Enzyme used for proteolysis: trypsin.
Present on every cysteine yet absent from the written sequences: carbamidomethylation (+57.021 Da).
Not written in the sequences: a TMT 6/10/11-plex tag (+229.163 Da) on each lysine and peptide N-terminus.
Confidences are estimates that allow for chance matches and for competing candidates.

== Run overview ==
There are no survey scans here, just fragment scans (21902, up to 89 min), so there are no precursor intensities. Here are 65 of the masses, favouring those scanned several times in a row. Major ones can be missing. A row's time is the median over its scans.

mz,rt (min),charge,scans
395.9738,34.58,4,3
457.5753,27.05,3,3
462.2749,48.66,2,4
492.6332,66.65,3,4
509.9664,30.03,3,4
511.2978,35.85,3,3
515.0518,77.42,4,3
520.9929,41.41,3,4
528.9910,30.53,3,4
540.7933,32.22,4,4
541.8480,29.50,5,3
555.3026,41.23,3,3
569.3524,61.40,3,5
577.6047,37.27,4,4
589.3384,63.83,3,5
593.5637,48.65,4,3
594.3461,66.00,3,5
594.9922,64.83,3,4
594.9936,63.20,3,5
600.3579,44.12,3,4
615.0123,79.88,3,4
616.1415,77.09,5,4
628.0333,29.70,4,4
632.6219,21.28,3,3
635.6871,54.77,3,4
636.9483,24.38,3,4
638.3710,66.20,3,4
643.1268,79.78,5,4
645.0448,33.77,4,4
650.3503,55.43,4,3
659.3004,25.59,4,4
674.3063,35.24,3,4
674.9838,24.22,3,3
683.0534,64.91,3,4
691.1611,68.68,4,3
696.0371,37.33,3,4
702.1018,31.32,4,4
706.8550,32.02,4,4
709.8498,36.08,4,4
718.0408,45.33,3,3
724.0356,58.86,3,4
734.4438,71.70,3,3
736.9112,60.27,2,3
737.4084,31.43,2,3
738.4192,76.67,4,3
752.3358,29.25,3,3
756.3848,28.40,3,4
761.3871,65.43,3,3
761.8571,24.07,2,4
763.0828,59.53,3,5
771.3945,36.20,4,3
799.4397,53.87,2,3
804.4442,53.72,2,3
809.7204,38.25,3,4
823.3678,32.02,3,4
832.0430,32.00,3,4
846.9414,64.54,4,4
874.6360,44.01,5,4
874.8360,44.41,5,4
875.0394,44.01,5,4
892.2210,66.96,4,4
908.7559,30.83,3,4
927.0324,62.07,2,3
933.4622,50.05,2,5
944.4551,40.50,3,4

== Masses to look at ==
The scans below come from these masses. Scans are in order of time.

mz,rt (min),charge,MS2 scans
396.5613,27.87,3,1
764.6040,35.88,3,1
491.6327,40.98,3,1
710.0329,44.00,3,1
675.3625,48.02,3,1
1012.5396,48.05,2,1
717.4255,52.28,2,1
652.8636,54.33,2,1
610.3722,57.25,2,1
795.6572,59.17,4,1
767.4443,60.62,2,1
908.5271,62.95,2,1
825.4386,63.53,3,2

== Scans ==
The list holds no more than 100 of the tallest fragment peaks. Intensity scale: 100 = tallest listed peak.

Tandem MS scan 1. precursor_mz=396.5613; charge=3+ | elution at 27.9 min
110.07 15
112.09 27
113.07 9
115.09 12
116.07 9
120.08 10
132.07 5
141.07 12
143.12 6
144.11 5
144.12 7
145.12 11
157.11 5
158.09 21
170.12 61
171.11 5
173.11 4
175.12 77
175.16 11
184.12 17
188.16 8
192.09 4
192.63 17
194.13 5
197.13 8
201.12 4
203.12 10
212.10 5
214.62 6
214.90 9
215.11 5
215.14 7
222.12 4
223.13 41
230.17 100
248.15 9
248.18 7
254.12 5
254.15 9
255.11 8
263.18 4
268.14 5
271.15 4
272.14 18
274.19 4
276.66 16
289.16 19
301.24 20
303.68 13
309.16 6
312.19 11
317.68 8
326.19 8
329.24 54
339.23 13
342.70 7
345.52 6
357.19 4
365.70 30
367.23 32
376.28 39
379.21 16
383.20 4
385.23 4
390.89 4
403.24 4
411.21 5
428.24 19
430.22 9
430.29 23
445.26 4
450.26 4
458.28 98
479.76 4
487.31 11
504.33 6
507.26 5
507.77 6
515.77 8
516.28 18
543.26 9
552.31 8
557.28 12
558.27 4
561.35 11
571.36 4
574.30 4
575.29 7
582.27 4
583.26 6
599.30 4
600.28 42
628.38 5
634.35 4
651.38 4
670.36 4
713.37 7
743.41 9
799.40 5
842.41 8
Interpreted peaks:
175.12	y(1)
289.16	y(2)
445.26	y(3)
223.13	y(3)++
309.16	y(5)++
365.70	y(6)++
430.22	y(7)++
329.24	b(1)
458.28	b(2)
571.36	b(3)
628.38	b(4)
743.41	b(5)
450.26	b(6)++
157.11	y(1)-H2O
158.09	y(1)-NH3
271.15	y(2)-H2O
272.14	y(2)-NH3
428.24	y(3)-NH3
214.62	y(3)-NH3++
543.26	y(4)-NH3
599.30	y(5)-H2O
600.28	y(5)-NH3
713.37	y(6)-NH3
357.19	y(6)-NH3++
842.41	y(7)-NH3
301.24	a(1)
430.29	a(2)
390.89	prec-NH3+++
143.12	int. IG-CO
171.11	int. IG
112.09	imm(R-NH3)
230.17	intact tag
Likeliest peptide: VEIGDRNR
Confidence: 0.99
Close rivals: nothing close

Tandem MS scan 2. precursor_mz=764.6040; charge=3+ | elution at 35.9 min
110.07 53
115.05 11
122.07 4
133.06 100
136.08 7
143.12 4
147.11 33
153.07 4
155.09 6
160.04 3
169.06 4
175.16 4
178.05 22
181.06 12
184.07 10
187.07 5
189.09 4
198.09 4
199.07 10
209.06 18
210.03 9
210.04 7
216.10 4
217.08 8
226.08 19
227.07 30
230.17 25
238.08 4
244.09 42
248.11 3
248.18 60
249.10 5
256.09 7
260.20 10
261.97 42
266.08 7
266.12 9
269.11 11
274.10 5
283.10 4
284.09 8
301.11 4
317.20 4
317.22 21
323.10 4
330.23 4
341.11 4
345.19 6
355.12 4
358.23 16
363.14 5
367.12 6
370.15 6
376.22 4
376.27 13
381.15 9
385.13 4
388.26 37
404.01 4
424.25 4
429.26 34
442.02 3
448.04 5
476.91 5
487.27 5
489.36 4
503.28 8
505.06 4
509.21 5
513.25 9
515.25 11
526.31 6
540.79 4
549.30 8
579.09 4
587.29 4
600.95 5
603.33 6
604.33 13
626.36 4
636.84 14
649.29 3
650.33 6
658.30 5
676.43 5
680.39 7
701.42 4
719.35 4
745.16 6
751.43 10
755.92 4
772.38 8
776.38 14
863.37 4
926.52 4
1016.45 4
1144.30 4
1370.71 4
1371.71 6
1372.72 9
Interpreted peaks: nothing assigned
Likeliest peptide: none found

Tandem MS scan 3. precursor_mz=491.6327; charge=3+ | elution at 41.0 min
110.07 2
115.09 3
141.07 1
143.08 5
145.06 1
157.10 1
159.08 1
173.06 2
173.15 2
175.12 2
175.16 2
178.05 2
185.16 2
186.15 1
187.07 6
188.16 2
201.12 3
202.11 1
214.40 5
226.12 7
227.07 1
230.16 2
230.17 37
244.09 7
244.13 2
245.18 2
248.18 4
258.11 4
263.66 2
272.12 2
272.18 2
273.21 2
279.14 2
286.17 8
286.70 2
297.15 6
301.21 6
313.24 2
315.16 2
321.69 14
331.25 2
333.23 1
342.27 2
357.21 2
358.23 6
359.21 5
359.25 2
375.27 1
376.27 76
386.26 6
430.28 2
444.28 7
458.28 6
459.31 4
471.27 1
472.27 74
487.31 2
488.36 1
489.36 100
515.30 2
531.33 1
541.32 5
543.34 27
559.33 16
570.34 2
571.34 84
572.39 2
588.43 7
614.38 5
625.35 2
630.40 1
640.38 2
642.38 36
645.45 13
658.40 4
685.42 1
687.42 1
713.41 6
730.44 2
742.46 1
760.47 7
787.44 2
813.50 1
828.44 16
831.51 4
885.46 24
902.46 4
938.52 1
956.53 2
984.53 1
Interpreted peaks:
376.27	y(1)
489.36	y(2)
245.18	y(2)++
588.43	y(3)
645.45	y(4)
760.47	y(5)
831.51	y(6)
301.21	b(1)
358.23	b(2)
472.27	b(3)
571.34	b(4)
642.38	b(5)
713.41	b(6)
828.44	b(7)
885.46	b(8)
984.53	b(9)
359.25	y(1)-NH3
742.46	y(5)-H2O
813.50	y(6)-H2O
625.35	b(5)-NH3
273.21	a(1)
444.28	a(3)
543.34	a(4)
614.38	a(5)
685.42	a(6)
956.53	a(9)
115.09	int. AA-CO
143.08	int. AA
145.06	int. DG-CO
157.10	int. GV
159.08	int. AD-CO
173.06	int. DG
187.07	int. AD
244.09	int. ADG
258.11	int. AAD
272.12	int. DGV
230.17	intact tag
Likeliest peptide: AGNVAADGVIK
Confidence: 0.99
Close rivals: nothing close

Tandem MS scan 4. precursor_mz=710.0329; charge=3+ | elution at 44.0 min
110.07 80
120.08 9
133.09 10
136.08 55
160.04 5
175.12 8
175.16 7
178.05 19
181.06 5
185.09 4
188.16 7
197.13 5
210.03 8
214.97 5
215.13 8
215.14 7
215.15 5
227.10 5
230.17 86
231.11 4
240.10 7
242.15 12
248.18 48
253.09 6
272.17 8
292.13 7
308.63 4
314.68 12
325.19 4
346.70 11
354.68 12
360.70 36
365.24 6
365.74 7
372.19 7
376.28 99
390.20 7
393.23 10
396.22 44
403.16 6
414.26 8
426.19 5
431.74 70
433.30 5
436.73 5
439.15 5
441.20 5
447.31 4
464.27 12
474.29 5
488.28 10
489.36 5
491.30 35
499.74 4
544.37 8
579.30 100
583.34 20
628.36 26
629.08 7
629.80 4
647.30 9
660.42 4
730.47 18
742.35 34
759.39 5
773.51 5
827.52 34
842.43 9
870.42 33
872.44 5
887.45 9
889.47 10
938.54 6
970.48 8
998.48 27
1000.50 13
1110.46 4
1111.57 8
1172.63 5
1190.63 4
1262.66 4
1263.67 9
Interpreted peaks:
376.28	y(1)
491.30	y(2)
628.36	y(3)
314.68	y(3)++
889.47	y(5)
393.23	b(1)
464.27	b(2)
579.30	b(3)
742.35	b(4)
870.42	b(5)
998.48	b(6)
1111.57	b(7)
872.44	y(5)-NH3
436.73	y(5)-NH3++
1000.50	y(6)-NH3
365.24	a(1)
842.43	a(5)
970.48	a(6)
242.15	int. QI
253.09	int. HD
292.13	int. YQ
110.07	imm(H)
120.08	imm(F)
136.08	imm(Y)
230.17	intact tag
Likeliest peptide: YADYQQIQFNHDK
Confidence: 0.99
Close rivals: nothing close

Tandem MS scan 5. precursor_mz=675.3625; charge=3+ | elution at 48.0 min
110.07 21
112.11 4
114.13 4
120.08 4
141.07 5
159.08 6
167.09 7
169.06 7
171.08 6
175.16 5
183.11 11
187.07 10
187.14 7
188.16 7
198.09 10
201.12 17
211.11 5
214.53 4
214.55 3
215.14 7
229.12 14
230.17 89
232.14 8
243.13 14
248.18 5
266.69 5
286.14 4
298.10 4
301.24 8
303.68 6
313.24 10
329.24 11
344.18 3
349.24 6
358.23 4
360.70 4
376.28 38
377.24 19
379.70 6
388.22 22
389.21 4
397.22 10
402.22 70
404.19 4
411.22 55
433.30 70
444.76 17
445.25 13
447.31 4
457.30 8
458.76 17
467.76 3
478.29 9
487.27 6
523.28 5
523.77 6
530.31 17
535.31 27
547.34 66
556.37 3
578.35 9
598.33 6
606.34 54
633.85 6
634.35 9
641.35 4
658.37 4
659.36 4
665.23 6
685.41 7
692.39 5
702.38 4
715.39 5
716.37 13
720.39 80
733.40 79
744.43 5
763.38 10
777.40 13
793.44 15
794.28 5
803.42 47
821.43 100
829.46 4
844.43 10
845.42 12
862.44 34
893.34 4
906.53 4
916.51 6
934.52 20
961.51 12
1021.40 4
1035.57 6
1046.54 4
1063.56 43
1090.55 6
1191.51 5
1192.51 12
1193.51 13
Interpreted peaks:
376.28	y(1)
433.30	y(2)
547.34	y(3)
733.40	y(5)
862.44	y(6)
961.51	y(7)
1090.55	y(8)
377.24	b(1)
478.29	b(2)
535.31	b(3)
606.34	b(4)
720.39	b(5)
821.43	b(6)
934.52	b(7)
1063.56	b(8)
530.31	y(3)-NH3
658.37	y(4)-H2O
659.36	y(4)-NH3
715.39	y(5)-H2O
716.37	y(5)-NH3
844.43	y(6)-H2O
845.42	y(6)-NH3
702.38	b(5)-H2O
803.42	b(6)-H2O
916.51	b(7)-H2O
1046.54	b(8)-NH3
349.24	a(1)
578.35	a(4)
692.39	a(5)
793.44	a(6)
906.53	a(7)
1035.57	a(8)
141.07	int. TG-H2O
159.08	int. TG
169.06	int. EG-H2O
187.07	int. EG
187.14	int. TL-CO
201.12	int. EV-CO
211.11	int. EV-H2O
215.14	int. TL
229.12	int. EV
243.13	int. LE
286.14	int. VEG
344.18	int. TLE
120.08	imm(F)
230.17	intact tag
Likeliest peptide: FTGANTLEVEGENGK
Confidence: 0.99
Close rivals: nothing close

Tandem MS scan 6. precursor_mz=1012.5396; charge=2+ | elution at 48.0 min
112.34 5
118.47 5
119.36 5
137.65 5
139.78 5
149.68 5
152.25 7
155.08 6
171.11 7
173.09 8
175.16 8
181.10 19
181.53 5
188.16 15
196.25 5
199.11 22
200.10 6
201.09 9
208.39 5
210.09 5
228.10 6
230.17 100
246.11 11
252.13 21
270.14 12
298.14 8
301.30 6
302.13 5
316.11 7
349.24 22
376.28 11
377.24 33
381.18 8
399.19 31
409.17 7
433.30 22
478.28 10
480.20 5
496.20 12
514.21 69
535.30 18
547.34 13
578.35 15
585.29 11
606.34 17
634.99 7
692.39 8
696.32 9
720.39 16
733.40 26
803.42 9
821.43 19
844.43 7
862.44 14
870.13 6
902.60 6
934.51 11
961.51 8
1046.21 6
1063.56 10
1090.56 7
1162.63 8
The same neutral mass as scan 5, at another charge and at about the same time. Recurring here: that scan's b(8), y(1), y(2), y(3), y(5), y(6), y(7) and y(8).
Interpreted peaks:
376.28	y(1)
433.30	y(2)
547.34	y(3)
733.40	y(5)
862.44	y(6)
961.51	y(7)
1090.56	y(8)
377.24	b(1)
478.28	b(2)
535.30	b(3)
606.34	b(4)
720.39	b(5)
821.43	b(6)
934.51	b(7)
1063.56	b(8)
1162.63	b(9)
844.43	y(6)-H2O
803.42	b(6)-H2O
349.24	a(1)
578.35	a(4)
692.39	a(5)
316.11	int. EGE
230.17	intact tag
Likeliest peptide: FTGANTLEVEGENGK
Confidence: 0.99
Close rivals: nothing close

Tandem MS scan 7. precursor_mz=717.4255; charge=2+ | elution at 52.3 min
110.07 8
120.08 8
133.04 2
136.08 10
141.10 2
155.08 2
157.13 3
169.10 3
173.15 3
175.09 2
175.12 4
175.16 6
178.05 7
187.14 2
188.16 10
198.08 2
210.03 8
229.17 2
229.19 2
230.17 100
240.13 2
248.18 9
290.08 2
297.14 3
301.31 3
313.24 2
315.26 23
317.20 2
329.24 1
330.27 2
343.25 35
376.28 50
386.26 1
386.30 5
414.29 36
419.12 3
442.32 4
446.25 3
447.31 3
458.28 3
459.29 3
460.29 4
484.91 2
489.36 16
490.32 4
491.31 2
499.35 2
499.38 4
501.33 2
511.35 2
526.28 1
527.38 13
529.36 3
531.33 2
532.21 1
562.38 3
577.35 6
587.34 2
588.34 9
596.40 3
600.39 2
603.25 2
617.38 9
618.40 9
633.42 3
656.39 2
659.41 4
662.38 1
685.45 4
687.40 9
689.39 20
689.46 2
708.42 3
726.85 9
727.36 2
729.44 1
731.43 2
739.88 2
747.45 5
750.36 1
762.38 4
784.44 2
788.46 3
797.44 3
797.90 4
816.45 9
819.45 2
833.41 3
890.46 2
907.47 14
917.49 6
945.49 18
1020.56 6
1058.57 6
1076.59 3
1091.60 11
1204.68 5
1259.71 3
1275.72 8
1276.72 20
Interpreted peaks:
376.28	y(1)
489.36	y(2)
618.40	y(3)
747.45	y(4)
907.47	y(5)
1020.56	y(6)
1091.60	y(7)
343.25	b(1)
414.29	b(2)
527.38	b(3)
687.40	b(4)
816.45	b(5)
945.49	b(6)
1058.57	b(7)
600.39	y(3)-H2O
729.44	y(4)-H2O
315.26	a(1)
386.30	a(2)
499.38	a(3)
659.41	a(4)
917.49	a(6)
708.42	prec-H2O++
290.08	int. CE
419.12	int. CEE
532.21	int. LCEE
133.04	imm(C(cam))
230.17	intact tag
Likeliest peptide: LALCEEIK
Confidence: 0.99
Close rivals: nothing close

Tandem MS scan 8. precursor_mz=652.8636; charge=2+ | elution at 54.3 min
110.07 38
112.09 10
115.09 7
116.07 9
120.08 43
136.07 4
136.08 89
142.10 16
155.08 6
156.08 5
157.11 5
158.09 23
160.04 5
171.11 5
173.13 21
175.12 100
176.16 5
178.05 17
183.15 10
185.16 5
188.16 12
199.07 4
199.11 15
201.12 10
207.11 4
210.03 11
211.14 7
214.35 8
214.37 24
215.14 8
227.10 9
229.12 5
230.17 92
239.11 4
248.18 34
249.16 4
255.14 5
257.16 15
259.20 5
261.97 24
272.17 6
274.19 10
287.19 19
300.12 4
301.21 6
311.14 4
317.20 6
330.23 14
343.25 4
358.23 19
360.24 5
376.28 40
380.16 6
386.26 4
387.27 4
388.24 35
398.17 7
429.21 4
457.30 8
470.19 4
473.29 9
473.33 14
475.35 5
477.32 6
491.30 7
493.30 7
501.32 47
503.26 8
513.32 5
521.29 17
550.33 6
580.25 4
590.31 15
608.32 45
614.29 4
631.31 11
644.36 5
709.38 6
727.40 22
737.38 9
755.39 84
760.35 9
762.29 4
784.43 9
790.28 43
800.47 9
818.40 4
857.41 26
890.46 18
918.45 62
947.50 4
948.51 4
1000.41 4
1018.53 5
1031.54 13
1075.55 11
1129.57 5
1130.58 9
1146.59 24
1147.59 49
Interpreted peaks:
175.12	y(1)
274.19	y(2)
387.27	y(3)
550.33	y(4)
784.43	y(6)
947.50	y(7)
1018.53	y(8)
287.19	b(1)
358.23	b(2)
521.29	b(3)
608.32	b(4)
755.39	b(5)
918.45	b(6)
1031.54	b(7)
157.11	y(1)-H2O
158.09	y(1)-NH3
257.16	y(2)-NH3
590.31	b(4)-H2O
737.38	b(5)-H2O
259.20	a(1)
330.23	a(2)
493.30	a(3)
727.40	a(5)
890.46	a(6)
380.16	int. YSF-H2O
398.17	int. YSF
112.09	imm(R-NH3)
120.08	imm(F)
136.08	imm(Y)
230.17	intact tag
948.51	y(7) M+1
Likeliest peptide: GAYSFYIVR
Confidence: 0.99
Close rivals: nothing close

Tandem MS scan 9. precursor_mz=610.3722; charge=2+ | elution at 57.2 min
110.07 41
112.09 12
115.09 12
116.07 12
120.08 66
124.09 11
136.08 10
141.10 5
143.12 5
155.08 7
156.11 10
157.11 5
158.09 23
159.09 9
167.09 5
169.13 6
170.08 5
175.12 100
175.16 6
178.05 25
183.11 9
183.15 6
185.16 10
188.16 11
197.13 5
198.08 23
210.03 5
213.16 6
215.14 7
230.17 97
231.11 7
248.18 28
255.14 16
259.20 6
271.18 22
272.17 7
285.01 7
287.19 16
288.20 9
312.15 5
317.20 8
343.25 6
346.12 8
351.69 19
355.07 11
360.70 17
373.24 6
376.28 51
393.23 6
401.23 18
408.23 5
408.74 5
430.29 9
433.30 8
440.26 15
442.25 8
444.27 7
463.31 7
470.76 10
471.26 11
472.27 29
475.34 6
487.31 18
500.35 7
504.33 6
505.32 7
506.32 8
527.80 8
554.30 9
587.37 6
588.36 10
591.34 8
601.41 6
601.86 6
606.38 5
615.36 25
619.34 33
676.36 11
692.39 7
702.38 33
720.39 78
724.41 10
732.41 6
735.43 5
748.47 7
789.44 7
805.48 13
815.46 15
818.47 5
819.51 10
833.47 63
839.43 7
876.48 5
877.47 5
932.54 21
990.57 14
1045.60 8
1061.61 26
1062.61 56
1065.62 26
Interpreted peaks:
175.12	y(1)
288.20	y(2)
500.35	y(4)
601.41	y(5)
748.47	y(6)
819.51	y(7)
287.19	b(1)
401.23	b(2)
472.27	b(3)
619.34	b(4)
720.39	b(5)
833.47	b(6)
932.54	b(7)
157.11	y(1)-H2O
158.09	y(1)-NH3
271.18	y(2)-NH3
702.38	b(5)-H2O
815.46	b(6)-H2O
259.20	a(1)
373.24	a(2)
444.27	a(3)
591.34	a(4)
692.39	a(5)
805.48	a(6)
601.86	prec-NH3++
112.09	imm(R-NH3)
120.08	imm(F)
230.17	intact tag
Likeliest peptide: GNAFTLVLR
Confidence: 0.99
Close rivals: nothing close

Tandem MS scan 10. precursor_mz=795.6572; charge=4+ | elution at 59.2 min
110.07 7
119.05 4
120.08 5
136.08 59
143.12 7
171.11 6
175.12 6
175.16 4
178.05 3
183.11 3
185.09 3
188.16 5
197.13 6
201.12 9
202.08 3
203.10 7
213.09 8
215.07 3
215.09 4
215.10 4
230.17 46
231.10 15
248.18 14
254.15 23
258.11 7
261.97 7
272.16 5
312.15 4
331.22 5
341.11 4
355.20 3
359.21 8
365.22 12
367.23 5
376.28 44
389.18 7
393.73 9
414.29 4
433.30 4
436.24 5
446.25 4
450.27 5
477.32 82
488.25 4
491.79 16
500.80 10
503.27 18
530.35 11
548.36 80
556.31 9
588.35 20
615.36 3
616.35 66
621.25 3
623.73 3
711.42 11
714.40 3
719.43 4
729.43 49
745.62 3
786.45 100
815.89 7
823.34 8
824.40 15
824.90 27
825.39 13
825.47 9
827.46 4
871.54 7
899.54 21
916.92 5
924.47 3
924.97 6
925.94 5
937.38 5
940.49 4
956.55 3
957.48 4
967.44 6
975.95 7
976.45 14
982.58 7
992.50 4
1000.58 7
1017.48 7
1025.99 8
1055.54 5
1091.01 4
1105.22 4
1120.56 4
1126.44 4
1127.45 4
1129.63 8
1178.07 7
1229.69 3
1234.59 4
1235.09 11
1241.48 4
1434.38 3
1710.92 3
Interpreted peaks:
376.28	y(1)
477.32	y(2)
548.36	y(3)
711.42	y(4)
825.47	y(5)
940.49	y(6)
824.40	y(11)++
975.95	y(14)++
359.21	b(1)
446.25	b(2)
503.27	b(3)
616.35	b(4)
729.43	b(5)
786.45	b(6)
899.54	b(7)
1000.58	b(8)
1129.63	b(9)
924.47	b(15)++
1055.54	b(17)++
1234.59	b(20)++
530.35	y(3)-H2O
815.89	y(11)-NH3++
916.92	y(13)-NH3++
967.44	y(14)-NH3++
982.58	b(8)-H2O
331.22	a(1)
588.35	a(4)
871.54	a(7)
143.12	int. GL-CO
171.11	int. GL
183.11	int. VT-H2O
201.12	int. VT
203.10	int. TE-CO
213.09	int. TE-H2O
231.10	int. TE
254.15	int. GLT-H2O
272.16	int. GLT
136.08	imm(Y)
230.17	intact tag
824.90	y(11)++ M+1
924.97	b(15)++ M+1
976.45	y(14)++ M+1
1235.09	b(20)++ M+1
Likeliest peptide: ESGLLGLTEVTSDCRYVEDNYATK selected as M+1
Confidence: 0.99
Close rivals: nothing close

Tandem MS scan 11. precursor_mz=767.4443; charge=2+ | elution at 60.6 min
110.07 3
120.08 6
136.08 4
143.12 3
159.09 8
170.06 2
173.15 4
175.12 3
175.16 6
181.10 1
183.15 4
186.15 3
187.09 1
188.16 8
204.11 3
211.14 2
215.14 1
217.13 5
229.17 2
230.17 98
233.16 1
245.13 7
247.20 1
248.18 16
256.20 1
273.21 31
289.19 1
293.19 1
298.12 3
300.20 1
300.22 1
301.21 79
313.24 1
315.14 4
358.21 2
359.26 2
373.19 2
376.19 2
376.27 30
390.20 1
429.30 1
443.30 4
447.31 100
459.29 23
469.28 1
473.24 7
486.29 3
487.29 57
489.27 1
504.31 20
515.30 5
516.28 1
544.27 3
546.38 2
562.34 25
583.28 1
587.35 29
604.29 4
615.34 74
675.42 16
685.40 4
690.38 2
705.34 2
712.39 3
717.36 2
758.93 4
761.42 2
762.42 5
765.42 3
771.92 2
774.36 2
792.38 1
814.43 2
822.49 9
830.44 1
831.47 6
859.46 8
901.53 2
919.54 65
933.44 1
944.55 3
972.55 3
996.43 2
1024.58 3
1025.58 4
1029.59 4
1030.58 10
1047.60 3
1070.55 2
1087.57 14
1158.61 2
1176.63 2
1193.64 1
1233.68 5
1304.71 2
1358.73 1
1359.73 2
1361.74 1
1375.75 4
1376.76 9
Interpreted peaks:
376.27	y(1)
447.31	y(2)
562.34	y(3)
675.42	y(4)
822.49	y(5)
919.54	y(6)
1047.60	y(7)
1233.68	y(8)
301.21	b(1)
487.29	b(2)
615.34	b(3)
712.39	b(4)
859.46	b(5)
972.55	b(6)
1087.57	b(7)
1158.61	b(8)
429.30	y(2)-H2O
901.53	y(6)-H2O
1029.59	y(7)-H2O
1030.58	y(7)-NH3
515.30	y(7)-H2O++
469.28	b(2)-H2O
1070.55	b(7)-NH3
273.21	a(1)
459.29	a(2)
587.35	a(3)
831.47	a(5)
944.55	a(6)
758.93	prec-NH3++
217.13	int. PF-CO
245.13	int. PF
315.14	int. WQ
358.21	int. PFL
373.19	int. QPF
376.19	int. FLD
473.24	int. PFLD
544.27	int. PFLDA
120.08	imm(F)
159.09	imm(W)
230.17	intact tag
Likeliest peptide: AWQPFLDAK
Confidence: 0.99
Close rivals: nothing close
Further peaks fit a co-eluting peptide: CVDTSM[+15.9949]GLTPLEGLVM[+15.9949]GTR, 3+, precursor 766.72. Ions: y(1) 175.12, b(2) 489.27, b(3) 604.29, b(4) 705.34, b(5) 792.38, b(7) 996.43, y(13) 1359.73

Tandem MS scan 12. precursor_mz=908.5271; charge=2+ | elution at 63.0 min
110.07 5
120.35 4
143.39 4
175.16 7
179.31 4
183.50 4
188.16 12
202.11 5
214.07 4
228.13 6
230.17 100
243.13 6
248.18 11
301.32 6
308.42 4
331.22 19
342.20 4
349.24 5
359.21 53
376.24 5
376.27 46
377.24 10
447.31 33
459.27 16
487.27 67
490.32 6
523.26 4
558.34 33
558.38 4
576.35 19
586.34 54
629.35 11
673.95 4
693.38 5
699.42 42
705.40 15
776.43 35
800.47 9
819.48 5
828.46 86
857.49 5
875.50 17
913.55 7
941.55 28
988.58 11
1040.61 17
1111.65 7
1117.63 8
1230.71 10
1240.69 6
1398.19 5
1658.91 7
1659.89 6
Interpreted peaks:
376.27	y(1)
447.31	y(2)
576.35	y(3)
705.40	y(4)
776.43	y(5)
875.50	y(6)
988.58	y(7)
1117.63	y(8)
1230.71	y(9)
359.21	b(1)
487.27	b(2)
586.34	b(3)
699.42	b(4)
828.46	b(5)
941.55	b(6)
1040.61	b(7)
1111.65	b(8)
1240.69	b(9)
857.49	y(6)-H2O
331.22	a(1)
459.27	a(2)
558.34	a(3)
800.47	a(5)
913.55	a(6)
228.13	int. QV
243.13	int. LE
342.20	int. VLE
230.17	intact tag
Likeliest peptide: EQVLEIVAEEAK
Confidence: 0.99
Close rivals: nothing close

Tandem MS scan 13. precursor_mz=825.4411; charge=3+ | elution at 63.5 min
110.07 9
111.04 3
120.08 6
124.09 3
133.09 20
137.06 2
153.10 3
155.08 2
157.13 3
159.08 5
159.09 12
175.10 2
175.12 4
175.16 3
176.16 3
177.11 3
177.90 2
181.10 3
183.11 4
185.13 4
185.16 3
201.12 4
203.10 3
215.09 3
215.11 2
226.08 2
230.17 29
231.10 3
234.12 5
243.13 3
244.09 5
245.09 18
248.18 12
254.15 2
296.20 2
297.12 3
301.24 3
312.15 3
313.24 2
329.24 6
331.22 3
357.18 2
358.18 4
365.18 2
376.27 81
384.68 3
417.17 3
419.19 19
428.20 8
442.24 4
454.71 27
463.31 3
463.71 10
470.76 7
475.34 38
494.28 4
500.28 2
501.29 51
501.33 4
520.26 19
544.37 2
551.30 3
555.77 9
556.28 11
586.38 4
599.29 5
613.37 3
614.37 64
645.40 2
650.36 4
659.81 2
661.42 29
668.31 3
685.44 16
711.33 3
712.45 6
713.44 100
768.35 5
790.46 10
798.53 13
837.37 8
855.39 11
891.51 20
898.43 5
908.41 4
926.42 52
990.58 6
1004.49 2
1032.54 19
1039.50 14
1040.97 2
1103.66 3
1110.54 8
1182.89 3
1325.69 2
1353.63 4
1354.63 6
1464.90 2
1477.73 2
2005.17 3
Interpreted peaks:
376.27	y(1)
475.34	y(2)
661.42	y(3)
790.46	y(4)
891.51	y(5)
990.58	y(6)
1103.66	y(7)
331.22	b(1)
494.28	b(2)
551.30	b(3)
711.33	b(4)
768.35	b(5)
855.39	b(6)
926.42	b(7)
1039.50	b(8)
1110.54	b(9)
837.37	b(6)-H2O
908.41	b(7)-H2O
1353.63	b(12)-H2O
898.43	a(7)
417.17	int. TEW
159.09	imm(W)
230.17	intact tag
1354.63	b(12)-H2O M+1
Likeliest peptide: TYGCGSAIASSSLVTEWVK
Confidence: 0.99
Close rivals: nothing close

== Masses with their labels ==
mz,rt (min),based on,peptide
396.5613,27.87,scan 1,VEIGDRNR
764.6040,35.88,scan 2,unlabelled
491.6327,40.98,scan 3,AGNVAADGVIK
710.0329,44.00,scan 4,YADYQQIQFNHDK
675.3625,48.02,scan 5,FTGANTLEVEGENGK
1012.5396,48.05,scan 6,FTGANTLEVEGENGK
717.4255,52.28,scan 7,LALCEEIK
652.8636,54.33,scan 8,GAYSFYIVR
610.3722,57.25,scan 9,GNAFTLVLR
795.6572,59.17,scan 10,ESGLLGLTEVTSDCRYVEDNYATK selected as M+1
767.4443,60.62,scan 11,AWQPFLDAK
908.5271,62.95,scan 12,EQVLEIVAEEAK
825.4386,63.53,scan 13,TYGCGSAIASSSLVTEWVK